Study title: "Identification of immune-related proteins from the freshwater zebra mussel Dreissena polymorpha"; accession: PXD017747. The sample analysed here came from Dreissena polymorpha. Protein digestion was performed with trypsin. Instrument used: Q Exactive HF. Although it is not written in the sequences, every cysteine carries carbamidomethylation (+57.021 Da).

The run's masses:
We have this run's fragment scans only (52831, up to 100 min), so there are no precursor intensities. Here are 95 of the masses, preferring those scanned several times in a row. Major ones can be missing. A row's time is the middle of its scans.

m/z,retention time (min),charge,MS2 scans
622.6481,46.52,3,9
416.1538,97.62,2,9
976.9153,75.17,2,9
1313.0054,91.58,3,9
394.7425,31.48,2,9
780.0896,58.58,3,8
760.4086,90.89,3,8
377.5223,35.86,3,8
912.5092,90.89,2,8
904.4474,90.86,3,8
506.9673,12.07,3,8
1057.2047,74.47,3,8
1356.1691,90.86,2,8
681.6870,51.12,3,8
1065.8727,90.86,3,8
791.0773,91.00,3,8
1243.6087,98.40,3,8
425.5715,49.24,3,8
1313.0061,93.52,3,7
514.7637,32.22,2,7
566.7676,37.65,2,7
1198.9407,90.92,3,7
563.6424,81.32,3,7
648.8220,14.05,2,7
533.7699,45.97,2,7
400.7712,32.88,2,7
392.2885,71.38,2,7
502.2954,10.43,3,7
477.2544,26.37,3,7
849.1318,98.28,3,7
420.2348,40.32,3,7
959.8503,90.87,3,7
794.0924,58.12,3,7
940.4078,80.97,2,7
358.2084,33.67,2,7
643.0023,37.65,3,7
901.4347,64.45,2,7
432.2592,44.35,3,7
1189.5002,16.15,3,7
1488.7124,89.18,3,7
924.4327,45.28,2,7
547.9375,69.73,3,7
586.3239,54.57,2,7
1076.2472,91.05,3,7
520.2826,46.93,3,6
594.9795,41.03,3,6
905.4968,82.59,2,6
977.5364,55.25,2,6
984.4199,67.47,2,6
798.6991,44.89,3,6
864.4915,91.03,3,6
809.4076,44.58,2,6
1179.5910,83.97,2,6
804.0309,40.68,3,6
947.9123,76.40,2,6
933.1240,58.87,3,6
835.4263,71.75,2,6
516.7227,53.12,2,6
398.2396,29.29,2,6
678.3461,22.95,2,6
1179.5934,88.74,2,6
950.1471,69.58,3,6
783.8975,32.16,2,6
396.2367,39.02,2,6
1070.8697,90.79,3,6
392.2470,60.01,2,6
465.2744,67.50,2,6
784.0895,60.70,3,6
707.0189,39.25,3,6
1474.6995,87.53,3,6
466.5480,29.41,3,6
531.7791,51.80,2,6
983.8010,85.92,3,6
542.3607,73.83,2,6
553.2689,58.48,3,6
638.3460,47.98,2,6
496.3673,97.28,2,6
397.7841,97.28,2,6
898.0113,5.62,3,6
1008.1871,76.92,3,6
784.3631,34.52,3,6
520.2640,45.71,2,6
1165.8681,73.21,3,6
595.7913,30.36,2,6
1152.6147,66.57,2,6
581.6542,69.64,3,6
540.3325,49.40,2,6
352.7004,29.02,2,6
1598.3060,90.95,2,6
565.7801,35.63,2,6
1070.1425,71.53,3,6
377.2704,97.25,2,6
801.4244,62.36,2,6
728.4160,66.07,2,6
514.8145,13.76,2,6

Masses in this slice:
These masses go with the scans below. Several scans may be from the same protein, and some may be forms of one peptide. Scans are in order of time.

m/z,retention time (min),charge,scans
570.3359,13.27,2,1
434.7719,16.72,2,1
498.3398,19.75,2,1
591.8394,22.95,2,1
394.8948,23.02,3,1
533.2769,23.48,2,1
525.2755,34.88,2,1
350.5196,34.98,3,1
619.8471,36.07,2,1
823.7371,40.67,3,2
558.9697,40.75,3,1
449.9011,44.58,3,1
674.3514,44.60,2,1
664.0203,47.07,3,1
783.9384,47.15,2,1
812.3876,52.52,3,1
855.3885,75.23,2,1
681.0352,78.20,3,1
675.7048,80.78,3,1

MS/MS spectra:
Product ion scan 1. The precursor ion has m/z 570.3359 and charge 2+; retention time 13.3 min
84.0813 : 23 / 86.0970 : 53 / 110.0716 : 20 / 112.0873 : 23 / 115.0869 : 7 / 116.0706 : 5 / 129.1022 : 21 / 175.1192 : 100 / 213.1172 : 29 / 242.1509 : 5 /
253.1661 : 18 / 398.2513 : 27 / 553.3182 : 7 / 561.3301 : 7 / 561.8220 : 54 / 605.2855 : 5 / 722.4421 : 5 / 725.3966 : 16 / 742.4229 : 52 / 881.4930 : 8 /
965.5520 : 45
Identified fragments: 175.1192 is y1, 742.4229 is y6, 242.1509 is b3, 398.2513 is b4, 965.5520 is b9, 725.3966 is y6-NH3, 881.4930 is y7-NH3, 561.3301 is precursor-H2O^2+, 561.8220 is precursor-NH3^2+, 84.0813 is Imm-K-NH3, 86.0970 is Imm-L/I, 112.0873 is Imm-R-NH3
What it could be: {"GAIRPLNKDR": "fairly confident"}

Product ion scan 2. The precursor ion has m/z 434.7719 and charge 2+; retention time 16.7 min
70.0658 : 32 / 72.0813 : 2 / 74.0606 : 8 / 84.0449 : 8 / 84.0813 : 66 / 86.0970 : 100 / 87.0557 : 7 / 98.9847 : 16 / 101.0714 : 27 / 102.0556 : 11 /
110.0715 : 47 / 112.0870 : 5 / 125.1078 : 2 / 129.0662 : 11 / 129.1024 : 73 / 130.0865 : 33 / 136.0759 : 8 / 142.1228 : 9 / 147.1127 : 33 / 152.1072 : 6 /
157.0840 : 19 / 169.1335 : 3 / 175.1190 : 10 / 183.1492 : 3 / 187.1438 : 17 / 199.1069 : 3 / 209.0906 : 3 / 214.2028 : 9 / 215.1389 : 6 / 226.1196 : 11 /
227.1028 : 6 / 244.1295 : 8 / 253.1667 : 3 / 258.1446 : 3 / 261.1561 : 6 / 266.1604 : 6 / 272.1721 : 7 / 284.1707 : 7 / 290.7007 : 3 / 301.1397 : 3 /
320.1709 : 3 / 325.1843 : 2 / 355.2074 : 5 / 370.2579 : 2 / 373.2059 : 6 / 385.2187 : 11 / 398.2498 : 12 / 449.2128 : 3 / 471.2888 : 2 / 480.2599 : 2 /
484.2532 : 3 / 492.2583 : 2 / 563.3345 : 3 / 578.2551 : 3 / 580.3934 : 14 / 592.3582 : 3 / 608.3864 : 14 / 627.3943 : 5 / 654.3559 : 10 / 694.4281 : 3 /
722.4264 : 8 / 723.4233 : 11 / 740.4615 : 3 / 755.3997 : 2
Identified fragments: 147.1127 is y1, 261.1561 is y2, 471.2888 is y4, 627.3943 is y5, 129.0662 is b2, 398.2498 is b4, 608.3864 is b6, 722.4264 is b7, 129.1024 is y1-H2O, 130.0865 is y1-NH3, 244.1295 is y2-NH3, 101.0714 is a2, 370.2579 is a4, 580.3934 is a6, 325.1843 is internal-PLN, 70.0658 is Imm-P, 84.0813 is Imm-K-NH3, 86.0970 is Imm-L/I, 87.0557 is Imm-N, 112.0870 is Imm-R-NH3
What it could be: {"GAIRPLNK": "fairly confident"}

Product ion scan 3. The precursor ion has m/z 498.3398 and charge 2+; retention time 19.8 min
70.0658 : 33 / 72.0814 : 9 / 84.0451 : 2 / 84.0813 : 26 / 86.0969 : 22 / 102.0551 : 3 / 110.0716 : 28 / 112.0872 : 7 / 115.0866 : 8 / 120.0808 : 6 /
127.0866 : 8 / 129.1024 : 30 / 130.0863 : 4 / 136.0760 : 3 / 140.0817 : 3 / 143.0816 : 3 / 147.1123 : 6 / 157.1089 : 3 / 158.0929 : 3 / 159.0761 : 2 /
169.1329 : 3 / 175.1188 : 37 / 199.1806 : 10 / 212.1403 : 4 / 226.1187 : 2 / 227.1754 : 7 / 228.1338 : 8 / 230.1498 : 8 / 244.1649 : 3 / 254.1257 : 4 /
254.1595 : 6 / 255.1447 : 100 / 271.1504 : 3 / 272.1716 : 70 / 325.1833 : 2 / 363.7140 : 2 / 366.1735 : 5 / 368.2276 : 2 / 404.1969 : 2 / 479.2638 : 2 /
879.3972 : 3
Identified fragments: no ion series assigned
What it could be: no confident match

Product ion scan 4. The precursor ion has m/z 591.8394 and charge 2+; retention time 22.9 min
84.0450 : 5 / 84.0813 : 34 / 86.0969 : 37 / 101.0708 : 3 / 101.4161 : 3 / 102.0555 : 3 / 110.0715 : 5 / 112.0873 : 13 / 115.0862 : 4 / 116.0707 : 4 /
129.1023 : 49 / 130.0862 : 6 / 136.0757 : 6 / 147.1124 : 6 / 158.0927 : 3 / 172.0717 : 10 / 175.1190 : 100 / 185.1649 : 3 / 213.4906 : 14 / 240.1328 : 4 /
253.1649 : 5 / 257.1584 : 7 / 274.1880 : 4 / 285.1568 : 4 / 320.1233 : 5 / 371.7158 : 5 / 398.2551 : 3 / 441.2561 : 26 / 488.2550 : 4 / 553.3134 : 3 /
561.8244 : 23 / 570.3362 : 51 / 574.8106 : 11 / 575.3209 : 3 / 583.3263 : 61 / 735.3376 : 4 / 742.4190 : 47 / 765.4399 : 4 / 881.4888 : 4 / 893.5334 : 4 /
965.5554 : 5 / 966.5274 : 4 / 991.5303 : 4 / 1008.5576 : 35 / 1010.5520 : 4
Relative to scan 1, the neutral mass is about 43.01 Da heavier. Recurring here: scan 1's y1 and y6. Moved by the same mass: that scan's b3 to 285.1568, b4 to 441.2561, b9 to 1008.5576.
Identified fragments: 175.1190 is y1, 742.4190 is y6, 371.7158 is y6^2+, 172.0717 is b2, 285.1568 is b3, 441.2561 is b4, 765.4399 is b7, 893.5334 is b8, 1008.5576 is b9, 158.0927 is y1-NH3, 881.4888 is y7-NH3, 991.5303 is b9-NH3, 257.1584 is a3, 583.3263 is precursor-NH3^2+, 84.0813 is Imm-K-NH3, 86.0969 is Imm-L/I, 112.0873 is Imm-R-NH3
What it could be: {"(+43.01)-GAIRPLNKDR": "leaning"}

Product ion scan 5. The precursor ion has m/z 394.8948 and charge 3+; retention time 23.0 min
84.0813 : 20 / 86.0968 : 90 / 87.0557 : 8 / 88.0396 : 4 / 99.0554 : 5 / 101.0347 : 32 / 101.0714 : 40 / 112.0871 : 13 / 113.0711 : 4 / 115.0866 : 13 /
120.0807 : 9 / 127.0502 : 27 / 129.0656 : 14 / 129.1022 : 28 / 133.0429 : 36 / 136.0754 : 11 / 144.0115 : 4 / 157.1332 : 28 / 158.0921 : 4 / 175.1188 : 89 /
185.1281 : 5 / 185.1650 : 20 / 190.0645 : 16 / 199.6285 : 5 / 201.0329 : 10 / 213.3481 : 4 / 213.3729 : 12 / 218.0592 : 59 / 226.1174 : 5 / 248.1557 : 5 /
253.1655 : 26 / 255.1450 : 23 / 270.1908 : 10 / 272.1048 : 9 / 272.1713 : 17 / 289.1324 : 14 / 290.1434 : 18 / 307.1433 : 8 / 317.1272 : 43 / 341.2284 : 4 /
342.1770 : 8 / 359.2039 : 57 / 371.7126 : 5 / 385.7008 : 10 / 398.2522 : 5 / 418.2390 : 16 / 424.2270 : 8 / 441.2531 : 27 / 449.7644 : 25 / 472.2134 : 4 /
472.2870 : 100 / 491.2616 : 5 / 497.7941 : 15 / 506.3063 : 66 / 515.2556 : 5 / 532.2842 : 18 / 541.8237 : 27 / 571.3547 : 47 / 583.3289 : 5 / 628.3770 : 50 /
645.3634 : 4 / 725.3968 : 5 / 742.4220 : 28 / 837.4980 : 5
Compared with scan 1, this peptide measures about 43.01 Da heavier. Shared peaks include that scan's y1 and y6. Moved by the same mass: scan 1's b4 to 441.2531.
Identified fragments: 175.1188 is y1, 290.1434 is y2, 418.2390 is y3, 532.2842 is y4, 645.3634 is y5, 742.4220 is y6, 371.7126 is y6^2+, 449.7644 is y7^2+, 506.3063 is y8^2+, 541.8237 is y9^2+, 101.0347 is b1, 441.2531 is b4, 158.0921 is y1-NH3, 515.2556 is y4-NH3, 725.3968 is y6-NH3, 497.7941 is y8-NH3^2+, 424.2270 is b4-NH3, 341.2284 is internal-AIR, 84.0813 is Imm-K-NH3, 86.0968 is Imm-L/I, 87.0557 is Imm-N, 88.0396 is Imm-D, 112.0871 is Imm-R-NH3
What it could be: {"(+43.01)-GAIRPLNKDR": "fairly confident"}

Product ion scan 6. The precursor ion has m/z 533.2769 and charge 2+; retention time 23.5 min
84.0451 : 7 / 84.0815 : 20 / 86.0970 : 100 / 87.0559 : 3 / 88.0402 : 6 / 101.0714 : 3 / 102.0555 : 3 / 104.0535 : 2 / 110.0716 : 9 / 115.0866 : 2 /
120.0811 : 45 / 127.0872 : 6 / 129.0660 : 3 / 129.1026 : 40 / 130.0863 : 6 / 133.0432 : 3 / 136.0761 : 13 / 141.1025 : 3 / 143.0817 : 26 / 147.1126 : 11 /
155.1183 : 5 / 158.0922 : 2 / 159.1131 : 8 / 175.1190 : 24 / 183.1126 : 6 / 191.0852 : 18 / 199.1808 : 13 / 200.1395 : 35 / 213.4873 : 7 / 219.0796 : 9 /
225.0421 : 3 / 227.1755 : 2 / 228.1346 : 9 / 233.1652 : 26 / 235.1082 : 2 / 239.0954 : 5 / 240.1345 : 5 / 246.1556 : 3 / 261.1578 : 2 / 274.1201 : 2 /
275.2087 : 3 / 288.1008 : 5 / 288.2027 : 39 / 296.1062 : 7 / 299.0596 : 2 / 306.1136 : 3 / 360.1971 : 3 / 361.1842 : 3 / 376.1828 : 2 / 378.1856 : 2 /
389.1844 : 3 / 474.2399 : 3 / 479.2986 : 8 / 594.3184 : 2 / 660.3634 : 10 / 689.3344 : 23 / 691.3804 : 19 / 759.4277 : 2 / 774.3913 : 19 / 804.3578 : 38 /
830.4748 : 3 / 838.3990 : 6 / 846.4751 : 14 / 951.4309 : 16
Identified fragments: 147.1126 is y1, 275.2087 is y2, 479.2986 is y4, 594.3184 is y5, 691.3804 is y6, 228.1346 is b2, 129.1026 is y1-H2O, 130.0863 is y1-NH3, 87.0559 is a1, 200.1395 is a2, 84.0815 is Imm-K-NH3, 86.0970 is Imm-L/I, 88.0402 is Imm-D, 104.0535 is Imm-M, 120.0811 is Imm-F
What it could be: {"NIM(+15.99)PDGFKK": "fairly confident"}

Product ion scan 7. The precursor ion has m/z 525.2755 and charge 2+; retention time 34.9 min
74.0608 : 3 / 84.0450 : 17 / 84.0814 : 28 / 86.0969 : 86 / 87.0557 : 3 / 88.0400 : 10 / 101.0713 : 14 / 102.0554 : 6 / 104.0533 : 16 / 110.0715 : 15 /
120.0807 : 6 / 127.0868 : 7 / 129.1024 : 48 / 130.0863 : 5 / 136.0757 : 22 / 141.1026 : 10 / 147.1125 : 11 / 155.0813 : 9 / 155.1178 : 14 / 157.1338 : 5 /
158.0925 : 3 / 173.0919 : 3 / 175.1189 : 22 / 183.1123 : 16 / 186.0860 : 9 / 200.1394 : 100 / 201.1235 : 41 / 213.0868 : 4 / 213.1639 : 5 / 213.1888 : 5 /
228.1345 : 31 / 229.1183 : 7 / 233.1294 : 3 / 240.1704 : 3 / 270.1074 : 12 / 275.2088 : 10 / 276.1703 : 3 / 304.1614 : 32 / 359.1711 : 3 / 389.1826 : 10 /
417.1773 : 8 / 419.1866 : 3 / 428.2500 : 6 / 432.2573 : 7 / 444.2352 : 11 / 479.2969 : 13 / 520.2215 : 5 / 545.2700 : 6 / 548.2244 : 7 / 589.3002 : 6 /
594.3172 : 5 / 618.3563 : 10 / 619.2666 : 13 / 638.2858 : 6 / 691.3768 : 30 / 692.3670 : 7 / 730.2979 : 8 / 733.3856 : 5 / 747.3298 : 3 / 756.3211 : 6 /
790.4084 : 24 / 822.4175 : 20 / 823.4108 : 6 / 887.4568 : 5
Relative to scan 6, this peptide measures about 16.00 Da lighter. The peaks in common include that scan's b2, y1, y2, y4, y5 and y6.
Identified fragments: 147.1125 is y1, 275.2088 is y2, 479.2969 is y4, 594.3172 is y5, 691.3768 is y6, 822.4175 is y7, 228.1345 is b2, 359.1711 is b3, 129.1024 is y1-H2O, 130.0863 is y1-NH3, 87.0557 is a1, 200.1394 is a2, 270.1074 is internal-PDG, 417.1773 is internal-PDGF, 545.2700 is internal-PDGFK, 84.0814 is Imm-K-NH3, 86.0969 is Imm-L/I, 88.0400 is Imm-D, 104.0533 is Imm-M, 120.0807 is Imm-F
What it could be: {"NIMPDGFKK": "confident"}

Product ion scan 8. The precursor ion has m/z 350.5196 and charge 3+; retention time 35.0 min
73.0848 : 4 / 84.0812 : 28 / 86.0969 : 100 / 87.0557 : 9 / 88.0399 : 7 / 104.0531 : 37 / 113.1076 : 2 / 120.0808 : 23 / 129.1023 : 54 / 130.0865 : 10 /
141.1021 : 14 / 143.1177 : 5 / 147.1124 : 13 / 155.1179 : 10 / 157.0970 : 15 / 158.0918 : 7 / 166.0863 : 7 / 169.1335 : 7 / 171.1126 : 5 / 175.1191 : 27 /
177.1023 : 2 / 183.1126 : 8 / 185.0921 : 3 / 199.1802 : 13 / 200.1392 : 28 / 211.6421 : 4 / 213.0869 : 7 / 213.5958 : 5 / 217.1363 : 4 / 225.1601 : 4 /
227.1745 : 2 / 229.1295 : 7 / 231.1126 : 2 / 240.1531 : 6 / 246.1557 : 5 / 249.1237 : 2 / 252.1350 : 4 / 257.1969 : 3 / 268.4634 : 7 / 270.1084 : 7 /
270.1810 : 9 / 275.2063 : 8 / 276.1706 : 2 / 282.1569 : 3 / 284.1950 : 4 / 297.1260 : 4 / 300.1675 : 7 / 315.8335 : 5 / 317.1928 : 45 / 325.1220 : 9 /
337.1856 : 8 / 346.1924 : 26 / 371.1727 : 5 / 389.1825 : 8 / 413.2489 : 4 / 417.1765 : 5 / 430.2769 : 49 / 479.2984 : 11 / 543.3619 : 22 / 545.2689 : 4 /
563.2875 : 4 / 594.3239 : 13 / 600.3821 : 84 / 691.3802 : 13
Same neutral mass as scan 7, in a different charge state and at about the same time. Shared peaks include scan 7's y1, y2, y4, y5 and y6.
Identified fragments: 147.1124 is y1, 275.2063 is y2, 211.6421 is y3^2+, 479.2984 is y4, 240.1531 is y4^2+, 594.3239 is y5, 691.3802 is y6, 346.1924 is y6^2+, 129.1023 is y1-H2O, 130.0865 is y1-NH3, 257.1969 is y2-H2O, 337.1856 is y6-H2O^2+, 87.0557 is a1, 200.1392 is a2, 270.1084 is internal-PDG, 417.1765 is internal-PDGF, 545.2689 is internal-PDGFK, 84.0812 is Imm-K-NH3, 86.0969 is Imm-L/I, 88.0399 is Imm-D, 104.0531 is Imm-M, 120.0808 is Imm-F
What it could be: {"NIMPDGFKK": "confident"}
Likely also present: VGLIAAR [z=2] - 157.0970 is b2, 175.1191 is y1, 246.1557 is y2, 270.1810 is b3, 317.1928 is y3, 430.2769 is y4, 543.3619 is y5, 600.3821 is y6

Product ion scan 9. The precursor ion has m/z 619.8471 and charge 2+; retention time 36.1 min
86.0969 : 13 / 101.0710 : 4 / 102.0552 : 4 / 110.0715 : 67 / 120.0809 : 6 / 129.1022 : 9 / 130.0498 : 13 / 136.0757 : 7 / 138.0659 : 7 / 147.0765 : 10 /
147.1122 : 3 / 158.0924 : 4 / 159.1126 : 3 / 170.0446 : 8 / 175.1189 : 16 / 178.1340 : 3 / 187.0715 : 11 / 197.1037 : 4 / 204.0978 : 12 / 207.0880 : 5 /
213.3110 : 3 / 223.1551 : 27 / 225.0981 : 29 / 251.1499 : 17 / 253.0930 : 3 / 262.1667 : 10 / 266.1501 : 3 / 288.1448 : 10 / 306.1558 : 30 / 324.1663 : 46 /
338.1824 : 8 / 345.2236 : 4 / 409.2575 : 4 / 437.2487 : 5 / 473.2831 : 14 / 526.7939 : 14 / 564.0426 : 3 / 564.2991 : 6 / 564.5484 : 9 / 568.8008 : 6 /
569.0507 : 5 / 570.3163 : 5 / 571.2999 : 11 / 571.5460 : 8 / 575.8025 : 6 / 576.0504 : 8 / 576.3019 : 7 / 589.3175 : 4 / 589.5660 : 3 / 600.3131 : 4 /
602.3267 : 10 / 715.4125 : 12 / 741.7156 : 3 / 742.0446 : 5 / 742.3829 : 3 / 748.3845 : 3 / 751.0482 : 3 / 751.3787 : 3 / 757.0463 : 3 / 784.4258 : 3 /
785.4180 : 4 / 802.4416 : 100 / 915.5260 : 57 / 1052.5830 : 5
Identified fragments: 175.1189 is y1, 345.2236 is y3, 473.2831 is y4, 602.3267 is y5, 715.4125 is y6, 802.4416 is y7, 915.5260 is y8, 1052.5830 is y9, 526.7939 is y9^2+, 570.3163 is y10^2+, 324.1663 is b3, 437.2487 is b4, 158.0924 is y1-NH3, 784.4258 is y7-H2O, 785.4180 is y7-NH3, 306.1558 is b3-H2O, 159.1126 is a2, 409.2575 is a4, 197.1037 is internal-SH-CO, 207.0880 is internal-SH-H2O, 223.1551 is internal-HI-CO, 225.0981 is internal-SH, 251.1499 is internal-HI, 338.1824 is internal-SHI, 86.0969 is Imm-L/I, 101.0710 is Imm-Q, 102.0552 is Imm-E, 110.0715 is Imm-H
What it could be: {"VSHISLEQGIR": "confident"}

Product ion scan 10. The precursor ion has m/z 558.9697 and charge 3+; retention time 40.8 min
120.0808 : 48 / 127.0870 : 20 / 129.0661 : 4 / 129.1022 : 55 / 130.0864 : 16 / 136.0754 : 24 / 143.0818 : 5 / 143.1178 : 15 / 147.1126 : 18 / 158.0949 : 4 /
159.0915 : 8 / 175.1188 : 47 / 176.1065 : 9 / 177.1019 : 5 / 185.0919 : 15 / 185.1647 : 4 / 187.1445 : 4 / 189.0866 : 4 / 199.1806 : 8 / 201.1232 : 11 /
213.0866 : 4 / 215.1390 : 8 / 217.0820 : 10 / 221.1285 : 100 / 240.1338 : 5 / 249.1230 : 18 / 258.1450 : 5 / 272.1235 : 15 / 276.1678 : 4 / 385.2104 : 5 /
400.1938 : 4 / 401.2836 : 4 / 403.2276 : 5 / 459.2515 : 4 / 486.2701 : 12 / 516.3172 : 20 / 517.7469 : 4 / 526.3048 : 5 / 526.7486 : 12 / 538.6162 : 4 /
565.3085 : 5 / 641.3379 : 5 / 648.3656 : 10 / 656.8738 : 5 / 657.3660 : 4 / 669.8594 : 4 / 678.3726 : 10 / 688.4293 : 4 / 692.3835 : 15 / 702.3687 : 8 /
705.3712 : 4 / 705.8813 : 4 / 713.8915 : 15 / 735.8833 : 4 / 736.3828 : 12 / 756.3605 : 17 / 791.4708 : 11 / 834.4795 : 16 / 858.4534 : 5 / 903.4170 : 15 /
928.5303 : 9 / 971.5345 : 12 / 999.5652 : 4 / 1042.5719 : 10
Identified fragments: 175.1188 is y1, 834.4795 is y7, 971.5345 is y8, 486.2701 is y8^2+, 1042.5719 is y9, 678.3726 is y12^2+, 713.8915 is y13^2+, 249.1230 is b2, 158.0949 is y1-NH3, 669.8594 is y12-NH3^2+, 705.3712 is y13-NH3^2+, 221.1285 is a2, 272.1235 is internal-AAE, 385.2104 is internal-AAEI, 120.0808 is Imm-F
What it could be: {"TFAAEIAHSVSSK(+43.01)KR": "doubtful", "TFAAEIAHSVSSKK(+43.01)R": "doubtful"}

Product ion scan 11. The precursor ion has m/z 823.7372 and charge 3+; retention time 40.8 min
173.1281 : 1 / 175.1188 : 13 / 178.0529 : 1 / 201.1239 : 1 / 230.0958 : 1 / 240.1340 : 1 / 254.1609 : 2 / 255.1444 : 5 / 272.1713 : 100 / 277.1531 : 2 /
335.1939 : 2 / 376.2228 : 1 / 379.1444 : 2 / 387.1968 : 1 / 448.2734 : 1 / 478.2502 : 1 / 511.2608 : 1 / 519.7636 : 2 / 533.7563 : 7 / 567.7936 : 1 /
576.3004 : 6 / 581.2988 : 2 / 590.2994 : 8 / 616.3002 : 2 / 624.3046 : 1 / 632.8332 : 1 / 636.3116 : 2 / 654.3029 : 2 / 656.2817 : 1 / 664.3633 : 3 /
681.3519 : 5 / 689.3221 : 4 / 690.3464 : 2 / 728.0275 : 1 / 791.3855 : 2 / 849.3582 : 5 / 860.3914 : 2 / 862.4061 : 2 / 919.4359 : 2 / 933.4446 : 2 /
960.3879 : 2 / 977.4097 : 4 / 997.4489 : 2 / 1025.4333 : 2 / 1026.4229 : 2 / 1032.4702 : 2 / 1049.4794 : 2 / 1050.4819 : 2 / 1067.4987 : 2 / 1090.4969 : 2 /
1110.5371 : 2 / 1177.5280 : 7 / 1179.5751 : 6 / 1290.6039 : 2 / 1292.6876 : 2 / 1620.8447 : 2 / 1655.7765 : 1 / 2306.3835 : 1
Identified fragments: 175.1188 is y1, 272.1713 is y2, 387.1968 is y3, 689.3221 is y7, 849.3582 is y8, 977.4097 is y9, 1090.4969 is y10, 1177.5280 is y11, 1290.6039 is y12, 791.3855 is b7, 862.4061 is b8, 919.4359 is b9, 533.7563 is b10^2+, 1179.5751 is b11, 590.2994 is b11^2+, 1292.6876 is b12, 690.3464 is b13^2+, 1620.8447 is b15, 254.1609 is y2-H2O, 255.1444 is y2-NH3, 960.3879 is y9-NH3, 636.3116 is b6-H2O, 1049.4794 is b10-NH3, 581.2988 is b11-H2O^2+, 681.3519 is b13-H2O^2+, 173.1281 is internal-IS-CO, 201.1239 is internal-IS
What it could be: {"GTTEKHHAGFLISLQCGGSTDPR": "confident"}

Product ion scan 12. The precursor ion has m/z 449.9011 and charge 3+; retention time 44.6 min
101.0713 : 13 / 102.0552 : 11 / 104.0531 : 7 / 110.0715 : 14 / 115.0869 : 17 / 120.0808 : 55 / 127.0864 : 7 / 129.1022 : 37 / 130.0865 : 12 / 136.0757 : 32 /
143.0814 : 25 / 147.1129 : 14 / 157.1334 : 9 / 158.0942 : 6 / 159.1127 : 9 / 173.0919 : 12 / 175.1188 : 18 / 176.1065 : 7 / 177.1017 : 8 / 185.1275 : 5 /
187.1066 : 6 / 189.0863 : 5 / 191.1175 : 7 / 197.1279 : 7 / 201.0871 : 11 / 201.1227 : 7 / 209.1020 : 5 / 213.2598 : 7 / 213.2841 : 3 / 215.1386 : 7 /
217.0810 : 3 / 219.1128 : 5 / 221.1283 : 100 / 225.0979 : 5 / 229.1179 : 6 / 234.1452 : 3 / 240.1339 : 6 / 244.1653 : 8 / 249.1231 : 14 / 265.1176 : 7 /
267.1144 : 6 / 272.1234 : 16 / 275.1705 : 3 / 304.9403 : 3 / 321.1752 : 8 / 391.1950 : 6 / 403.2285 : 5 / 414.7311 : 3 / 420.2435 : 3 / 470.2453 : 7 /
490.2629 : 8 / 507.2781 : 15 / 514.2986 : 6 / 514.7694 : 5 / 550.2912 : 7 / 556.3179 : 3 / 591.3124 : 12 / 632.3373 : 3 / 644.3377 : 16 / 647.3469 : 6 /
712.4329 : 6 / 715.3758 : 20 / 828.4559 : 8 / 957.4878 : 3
Identified fragments: 147.1129 is y1, 234.1452 is y2, 321.1752 is y3, 420.2435 is y4, 507.2781 is y5, 644.3377 is y6, 715.3758 is y7, 828.4559 is y8, 414.7311 is y8^2+, 957.4878 is y9, 514.7694 is y10^2+, 550.2912 is y11^2+, 249.1231 is b2, 391.1950 is b4, 129.1022 is y1-H2O, 130.0865 is y1-NH3, 470.2453 is y9-H2O^2+, 221.1283 is a2, 115.0869 is internal-AA-CO, 143.0814 is internal-AA, 157.1334 is internal-IA-CO, 159.1127 is internal-SV-CO, 173.0919 is internal-AE-CO, 185.1275 is internal-IA, 187.1066 is internal-SV, 191.1175 is internal-FA-CO, 201.0871 is internal-AE, 209.1020 is internal-AH, 219.1128 is internal-FA, 225.0979 is internal-HS, 272.1234 is internal-AAE, 102.0552 is Imm-E, 110.0715 is Imm-H, 120.0808 is Imm-F
What it could be: {"TFAAEIAHSVSSK": "confident"}

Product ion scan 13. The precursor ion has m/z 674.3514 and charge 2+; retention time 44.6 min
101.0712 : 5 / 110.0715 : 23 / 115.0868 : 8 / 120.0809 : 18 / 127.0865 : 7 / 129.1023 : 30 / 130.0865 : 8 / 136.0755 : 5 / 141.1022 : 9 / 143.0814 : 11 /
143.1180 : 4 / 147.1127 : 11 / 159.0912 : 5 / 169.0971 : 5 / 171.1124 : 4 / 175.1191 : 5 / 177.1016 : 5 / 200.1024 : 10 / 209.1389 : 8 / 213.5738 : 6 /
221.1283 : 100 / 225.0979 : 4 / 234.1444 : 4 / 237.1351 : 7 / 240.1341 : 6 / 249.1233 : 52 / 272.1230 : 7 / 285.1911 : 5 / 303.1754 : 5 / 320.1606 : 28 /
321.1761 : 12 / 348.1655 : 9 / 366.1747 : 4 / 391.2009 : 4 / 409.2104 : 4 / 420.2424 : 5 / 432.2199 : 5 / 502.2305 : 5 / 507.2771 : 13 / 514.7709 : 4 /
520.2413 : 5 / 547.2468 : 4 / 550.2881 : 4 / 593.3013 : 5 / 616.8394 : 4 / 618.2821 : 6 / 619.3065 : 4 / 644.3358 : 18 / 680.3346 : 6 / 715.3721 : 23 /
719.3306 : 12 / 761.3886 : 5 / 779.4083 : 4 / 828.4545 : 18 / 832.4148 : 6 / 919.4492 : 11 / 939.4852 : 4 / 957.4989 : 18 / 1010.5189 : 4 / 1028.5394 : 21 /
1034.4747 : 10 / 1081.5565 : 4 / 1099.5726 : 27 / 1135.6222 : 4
Same neutral mass as scan 12, at another charge and at about the same time. Shared peaks include scan 12's y4, y5, y6, y7, y8, y9, y10^2+ and y11^2+.
Identified fragments: 147.1127 is y1, 234.1444 is y2, 321.1761 is y3, 420.2424 is y4, 507.2771 is y5, 644.3358 is y6, 715.3721 is y7, 828.4545 is y8, 957.4989 is y9, 1028.5394 is y10, 514.7709 is y10^2+, 1099.5726 is y11, 550.2881 is y11^2+, 249.1233 is b2, 320.1606 is b3, 391.2009 is b4, 520.2413 is b5, 129.1023 is y1-H2O, 130.0865 is y1-NH3, 939.4852 is y9-H2O, 1010.5189 is y10-H2O, 1081.5565 is y11-H2O, 502.2305 is b5-H2O, 221.1283 is a2, 115.0868 is internal-AA-CO, 143.0814 is internal-AA, 225.0979 is internal-HS, 272.1230 is internal-AAE, 110.0715 is Imm-H, 120.0809 is Imm-F
What it could be: {"TFAAEIAHSVSSK": "confident"}

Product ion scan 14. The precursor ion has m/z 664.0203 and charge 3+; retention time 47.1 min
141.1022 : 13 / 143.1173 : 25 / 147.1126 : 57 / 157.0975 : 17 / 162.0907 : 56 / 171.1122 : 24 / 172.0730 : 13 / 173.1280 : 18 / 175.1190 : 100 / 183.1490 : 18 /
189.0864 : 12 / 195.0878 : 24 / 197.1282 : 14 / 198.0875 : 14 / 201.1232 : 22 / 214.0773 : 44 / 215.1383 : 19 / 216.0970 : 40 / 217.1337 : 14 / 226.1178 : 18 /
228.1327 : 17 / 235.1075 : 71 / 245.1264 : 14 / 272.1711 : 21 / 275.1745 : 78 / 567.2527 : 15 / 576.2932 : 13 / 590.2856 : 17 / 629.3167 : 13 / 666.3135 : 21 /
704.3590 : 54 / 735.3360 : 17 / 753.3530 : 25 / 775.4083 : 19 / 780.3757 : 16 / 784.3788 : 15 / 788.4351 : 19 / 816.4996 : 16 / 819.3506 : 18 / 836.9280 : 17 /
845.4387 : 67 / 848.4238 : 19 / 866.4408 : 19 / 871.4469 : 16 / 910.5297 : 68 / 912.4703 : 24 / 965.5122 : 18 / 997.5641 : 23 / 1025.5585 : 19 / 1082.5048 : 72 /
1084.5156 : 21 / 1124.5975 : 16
Identified fragments: 147.1126 is y1, 775.4083 is y7, 912.4703 is y8, 1025.5585 is y9, 195.0878 is b2, 567.2527 is b6, 666.3135 is b7, 753.3530 is b8, 866.4408 is b9, 965.5122 is b10, 735.3360 is b8-H2O, 848.4238 is b9-H2O, 198.0875 is internal-GAS-H2O, 216.0970 is internal-GAS
What it could be: {"HGASVDVSIVIHAGHYTVK": "confident"}

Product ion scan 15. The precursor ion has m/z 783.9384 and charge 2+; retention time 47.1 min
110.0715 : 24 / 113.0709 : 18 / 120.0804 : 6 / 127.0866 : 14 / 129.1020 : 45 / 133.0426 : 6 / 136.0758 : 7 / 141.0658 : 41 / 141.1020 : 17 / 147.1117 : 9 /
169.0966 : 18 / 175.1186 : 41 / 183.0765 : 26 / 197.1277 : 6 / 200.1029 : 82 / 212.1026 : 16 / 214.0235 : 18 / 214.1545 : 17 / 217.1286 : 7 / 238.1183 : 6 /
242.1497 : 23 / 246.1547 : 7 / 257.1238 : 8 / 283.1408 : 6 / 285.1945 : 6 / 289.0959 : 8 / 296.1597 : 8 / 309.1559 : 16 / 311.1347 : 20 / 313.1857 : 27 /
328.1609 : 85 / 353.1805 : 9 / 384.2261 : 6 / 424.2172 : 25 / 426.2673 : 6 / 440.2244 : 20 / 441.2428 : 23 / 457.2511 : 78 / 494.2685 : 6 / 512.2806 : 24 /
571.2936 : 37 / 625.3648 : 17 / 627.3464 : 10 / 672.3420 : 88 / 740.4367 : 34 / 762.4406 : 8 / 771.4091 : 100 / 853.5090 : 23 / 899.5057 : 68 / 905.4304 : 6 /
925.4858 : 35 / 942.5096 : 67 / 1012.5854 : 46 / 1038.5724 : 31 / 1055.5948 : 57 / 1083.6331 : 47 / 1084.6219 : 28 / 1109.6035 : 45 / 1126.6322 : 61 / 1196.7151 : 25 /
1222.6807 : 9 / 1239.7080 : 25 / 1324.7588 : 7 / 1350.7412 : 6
Identified fragments: 175.1186 is y1, 246.1547 is y2, 457.2511 is y4, 571.2936 is y5, 672.3420 is y6, 771.4091 is y7, 942.5096 is y8, 1055.5948 is y9, 1126.6322 is y10, 1239.7080 is y11, 200.1029 is b2, 328.1609 is b3, 441.2428 is b4, 512.2806 is b5, 625.3648 is b6, 440.2244 is y4-NH3, 925.4858 is y8-NH3, 1038.5724 is y9-NH3, 1109.6035 is y10-NH3, 1222.6807 is y11-NH3, 1350.7412 is y12-NH3, 183.0765 is b2-NH3, 311.1347 is b3-NH3, 424.2172 is b4-NH3, 494.2685 is b5-H2O, 212.1026 is internal-NP, 214.1545 is internal-QL-CO, 242.1497 is internal-QL, 257.1238 is internal-QQ, 283.1408 is internal-PNA, 313.1857 is internal-QLA, 426.2673 is internal-QLAI
What it could be: {"AQQLAIK(+43.01)VTNPNAR": "fairly confident"}

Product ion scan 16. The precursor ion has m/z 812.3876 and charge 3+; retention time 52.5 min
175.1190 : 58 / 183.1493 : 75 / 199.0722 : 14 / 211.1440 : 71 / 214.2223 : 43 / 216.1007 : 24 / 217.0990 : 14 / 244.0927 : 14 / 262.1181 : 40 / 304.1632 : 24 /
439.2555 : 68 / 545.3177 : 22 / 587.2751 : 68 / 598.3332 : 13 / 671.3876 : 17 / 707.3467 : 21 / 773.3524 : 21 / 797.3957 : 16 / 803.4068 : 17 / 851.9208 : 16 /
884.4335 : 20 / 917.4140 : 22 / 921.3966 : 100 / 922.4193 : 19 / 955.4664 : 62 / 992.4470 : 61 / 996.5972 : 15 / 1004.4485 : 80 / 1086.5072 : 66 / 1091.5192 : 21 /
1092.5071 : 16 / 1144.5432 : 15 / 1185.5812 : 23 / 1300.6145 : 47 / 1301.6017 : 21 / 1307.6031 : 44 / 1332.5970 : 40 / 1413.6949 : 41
Identified fragments: 175.1190 is y1, 304.1632 is y2, 587.2751 is y5, 773.3524 is y6, 917.4140 is y8, 1004.4485 is y9, 1332.5970 is y12, 851.9208 is y15^2+, 262.1181 is b2, 1413.6949 is b12-NH3, 707.3467 is b12-NH3^2+
What it could be: {"FNENQVVRN(+0.98)SLQSGSWGPEER with an M+1 precursor": "doubtful", "FNENQVVRNSLQSGSWGPEER with an M+2 precursor": "doubtful", "FNENQVVRNSLQ(+0.98)SGSWGPEER with an M+1 precursor": "doubtful", "FNEN(+0.98)QVVRNSLQSGSWGPEER with an M+1 precursor": "doubtful"}

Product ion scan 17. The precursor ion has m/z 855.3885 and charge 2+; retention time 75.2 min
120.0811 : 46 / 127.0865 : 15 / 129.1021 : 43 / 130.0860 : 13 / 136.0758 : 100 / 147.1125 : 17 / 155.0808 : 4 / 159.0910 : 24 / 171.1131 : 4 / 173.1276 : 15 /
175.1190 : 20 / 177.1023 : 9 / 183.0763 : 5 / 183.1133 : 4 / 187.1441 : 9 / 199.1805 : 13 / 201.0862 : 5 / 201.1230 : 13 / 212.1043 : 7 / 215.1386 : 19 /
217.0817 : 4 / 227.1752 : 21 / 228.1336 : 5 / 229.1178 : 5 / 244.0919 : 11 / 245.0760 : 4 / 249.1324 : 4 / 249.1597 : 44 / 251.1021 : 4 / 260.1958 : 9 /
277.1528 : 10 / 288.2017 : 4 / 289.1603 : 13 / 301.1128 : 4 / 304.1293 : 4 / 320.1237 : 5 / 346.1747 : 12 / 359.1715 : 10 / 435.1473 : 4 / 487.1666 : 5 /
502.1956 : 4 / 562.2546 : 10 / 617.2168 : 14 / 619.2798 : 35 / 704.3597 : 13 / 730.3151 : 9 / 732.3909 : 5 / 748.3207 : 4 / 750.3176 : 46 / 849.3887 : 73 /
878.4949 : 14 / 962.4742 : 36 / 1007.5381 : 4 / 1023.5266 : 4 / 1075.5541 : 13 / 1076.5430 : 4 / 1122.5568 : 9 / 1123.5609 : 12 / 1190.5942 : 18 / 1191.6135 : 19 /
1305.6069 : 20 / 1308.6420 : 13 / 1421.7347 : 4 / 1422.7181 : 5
Identified fragments: no ion series assigned
What it could be: no peptide assigned

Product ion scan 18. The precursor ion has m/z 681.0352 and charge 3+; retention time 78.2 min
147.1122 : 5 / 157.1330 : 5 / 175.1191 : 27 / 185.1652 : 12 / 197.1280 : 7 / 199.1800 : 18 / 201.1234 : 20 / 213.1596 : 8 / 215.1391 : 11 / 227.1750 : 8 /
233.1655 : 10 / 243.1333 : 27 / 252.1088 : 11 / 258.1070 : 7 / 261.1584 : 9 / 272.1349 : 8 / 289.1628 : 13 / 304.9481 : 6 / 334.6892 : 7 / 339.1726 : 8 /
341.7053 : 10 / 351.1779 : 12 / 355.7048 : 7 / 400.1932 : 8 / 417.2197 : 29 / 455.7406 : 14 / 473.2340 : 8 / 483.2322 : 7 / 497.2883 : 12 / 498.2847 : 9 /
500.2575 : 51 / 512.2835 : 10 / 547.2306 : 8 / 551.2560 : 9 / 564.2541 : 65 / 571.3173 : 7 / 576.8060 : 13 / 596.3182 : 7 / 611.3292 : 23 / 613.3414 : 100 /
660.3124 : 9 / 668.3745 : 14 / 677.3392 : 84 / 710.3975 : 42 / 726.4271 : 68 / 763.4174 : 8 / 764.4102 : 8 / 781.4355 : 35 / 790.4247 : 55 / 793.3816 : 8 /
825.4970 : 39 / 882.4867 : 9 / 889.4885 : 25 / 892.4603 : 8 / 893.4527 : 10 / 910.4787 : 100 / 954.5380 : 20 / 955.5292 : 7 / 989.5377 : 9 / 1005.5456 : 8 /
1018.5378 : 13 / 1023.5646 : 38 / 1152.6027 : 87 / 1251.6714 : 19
Identified fragments: 175.1191 is y1, 289.1628 is y2, 417.2197 is y3, 564.2541 is y4, 677.3392 is y5, 339.1726 is y5^2+, 790.4247 is y6, 889.4885 is y7, 1018.5378 is y8, 261.1584 is b2, 497.2883 is b4, 611.3292 is b5, 710.3975 is b6, 355.7048 is b6^2+, 781.4355 is b7, 910.4787 is b8, 455.7406 is b8^2+, 1023.5646 is b9, 512.2835 is b9^2+, 1152.6027 is b10, 576.8060 is b10^2+, 1251.6714 is b11, 272.1349 is y2-NH3, 400.1932 is y3-NH3, 500.2575 is y4-CH4SO, 547.2306 is y4-NH3, 613.3414 is y5-CH4SO, 660.3124 is y5-NH3, 726.4271 is y6-CH4SO, 825.4970 is y7-CH4SO, 954.5380 is y8-CH4SO, 763.4174 is b7-H2O, 764.4102 is b7-NH3, 892.4603 is b8-H2O, 893.4527 is b8-NH3, 1005.5456 is b9-H2O, 233.1655 is a2, 882.4867 is a8, 185.1652 is internal-LV-CO, 199.1800 is internal-LL-CO, 213.1596 is internal-LV, 215.1391 is internal-EL-CO, 227.1750 is internal-LL, 243.1333 is internal-EL, 252.1088 is internal-HN, 351.1779 is internal-VHN
What it could be: {"FLVHNVAELEVLLM(+15.99)QNR": "confident"}

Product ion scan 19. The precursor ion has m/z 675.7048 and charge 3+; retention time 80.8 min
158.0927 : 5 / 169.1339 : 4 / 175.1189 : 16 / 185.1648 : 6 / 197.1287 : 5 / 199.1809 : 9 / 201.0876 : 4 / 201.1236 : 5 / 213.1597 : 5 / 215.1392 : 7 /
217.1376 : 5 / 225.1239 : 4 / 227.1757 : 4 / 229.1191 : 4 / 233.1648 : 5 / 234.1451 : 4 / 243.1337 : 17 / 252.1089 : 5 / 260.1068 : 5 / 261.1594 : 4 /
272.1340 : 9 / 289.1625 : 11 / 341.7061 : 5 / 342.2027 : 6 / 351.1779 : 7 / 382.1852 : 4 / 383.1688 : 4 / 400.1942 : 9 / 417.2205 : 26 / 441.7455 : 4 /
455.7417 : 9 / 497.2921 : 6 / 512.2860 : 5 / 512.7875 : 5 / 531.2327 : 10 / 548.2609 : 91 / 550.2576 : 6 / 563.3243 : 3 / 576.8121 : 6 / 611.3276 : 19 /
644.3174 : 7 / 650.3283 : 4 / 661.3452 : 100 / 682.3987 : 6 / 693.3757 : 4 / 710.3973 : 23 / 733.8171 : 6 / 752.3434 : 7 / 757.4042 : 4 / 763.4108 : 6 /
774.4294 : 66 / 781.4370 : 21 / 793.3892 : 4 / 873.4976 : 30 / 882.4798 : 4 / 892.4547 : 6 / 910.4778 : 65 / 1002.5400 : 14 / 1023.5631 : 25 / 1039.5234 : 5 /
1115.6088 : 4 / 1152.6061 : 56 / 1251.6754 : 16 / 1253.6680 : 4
Against scan 18, the neutral mass is about 15.99 Da lighter. The peaks in common include scan 18's b9, b9^2+, b10, b10^2+, b11, y1, y2 and y3. Shifted by that mass: scan 18's y4 to 548.2609, y5 to 661.3452, y6 to 774.4294, y7 to 873.4976, y8 to 1002.5400.
Identified fragments: 175.1189 is y1, 289.1625 is y2, 417.2205 is y3, 548.2609 is y4, 661.3452 is y5, 774.4294 is y6, 873.4976 is y7, 1002.5400 is y8, 261.1594 is b2, 497.2921 is b4, 611.3276 is b5, 710.3973 is b6, 781.4370 is b7, 910.4778 is b8, 455.7417 is b8^2+, 1023.5631 is b9, 512.2860 is b9^2+, 1152.6061 is b10, 576.8121 is b10^2+, 1251.6754 is b11, 158.0927 is y1-NH3, 272.1340 is y2-NH3, 400.1942 is y3-NH3, 531.2327 is y4-NH3, 644.3174 is y5-NH3, 757.4042 is y6-NH3, 693.3757 is b6-NH3, 233.1648 is a2, 682.3987 is a6, 882.4798 is a8, 185.1648 is internal-LV-CO, 199.1809 is internal-LL-CO, 201.0876 is internal-AE, 201.1236 is internal-EV-CO, 213.1597 is internal-LV, 215.1392 is internal-EL-CO, 225.1239 is internal-EL-H2O, 227.1757 is internal-LL, 229.1191 is internal-EV, 243.1337 is internal-EL, 252.1089 is internal-HN, 260.1068 is internal-MQ, 342.2027 is internal-LEV, 351.1779 is internal-VHN, 512.7875 is b9^2+ isotope
What it could be: {"FLVHNVAELEVLLMQNR": "confident"}

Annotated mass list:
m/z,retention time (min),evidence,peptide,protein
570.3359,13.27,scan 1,GAIRPLNKDR,60S ribosomal protein L32 (A0A9D4MJ77)
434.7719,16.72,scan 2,GAIRPLNK,60S ribosomal protein L32 (A0A9D4MJ77)
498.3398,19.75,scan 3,unlabelled,-
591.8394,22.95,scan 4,(+43.01)-GAIRPLNKDR (uncertain),"60S ribosomal protein L32 (A0A9D4MJ77), if the peptide is right"
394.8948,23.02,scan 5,(+43.01)-GAIRPLNKDR,60S ribosomal protein L32 (A0A9D4MJ77)
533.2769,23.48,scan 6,NIM(+15.99)PDGFKK,60S ribosomal protein L32 (A0A9D4MJ77)
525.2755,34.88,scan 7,NIMPDGFKK,60S ribosomal protein L32 (A0A9D4MJ77)
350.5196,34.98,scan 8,NIMPDGFKK,60S ribosomal protein L32 (A0A9D4MJ77)
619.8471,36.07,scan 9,VSHISLEQGIR,Galectin (A0A9D4H1M0)
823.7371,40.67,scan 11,GTTEKHHAGFLISLQCGGSTDPR,Galectin (A0A9D4H1M0)
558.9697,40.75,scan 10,TFAAEIAHSVSSK(+43.01)KR (only a guess),"60S ribosomal protein L32 (A0A9D4MJ77), if the peptide is right"
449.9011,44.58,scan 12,TFAAEIAHSVSSK,60S ribosomal protein L32 (A0A9D4MJ77)
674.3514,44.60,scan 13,TFAAEIAHSVSSK,60S ribosomal protein L32 (A0A9D4MJ77)
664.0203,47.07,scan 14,HGASVDVSIVIHAGHYTVK,Galectin (A0A9D4H1M0)
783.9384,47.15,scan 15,AQQLAIK(+43.01)VTNPNAR,60S ribosomal protein L32 (A0A9D4MJ77)
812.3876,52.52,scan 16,FNENQVVRN(+0.98)SLQSGSWGPEER with an M+1 precursor (uncertain),Galectin (A0A9D4H1M0)
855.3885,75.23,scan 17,unlabelled,-
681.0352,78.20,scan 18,FLVHNVAELEVLLM(+15.99)QNR,60S ribosomal protein L32 (A0A9D4MJ77)
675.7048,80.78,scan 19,FLVHNVAELEVLLMQNR,60S ribosomal protein L32 (A0A9D4MJ77)

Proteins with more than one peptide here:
- Scans 1, 2, 5, 6, 7, 8, 12, 13, 15, 18 and 19: 6 peptides of 60S ribosomal protein L32 (DPMN_000925, A0A9D4MJ77). These scans cover residues 2-11, 68-106 and 115-128 of its 135 residues. Scans 4 and 10 may belong here too.
- Scans 9, 11, 14 and 16: 4 peptides of Galectin (DPMN_127219, A0A9D4H1M0). These scans cover residues 181-203, 214-234, 242-260 and 278-288 of its 351 residues.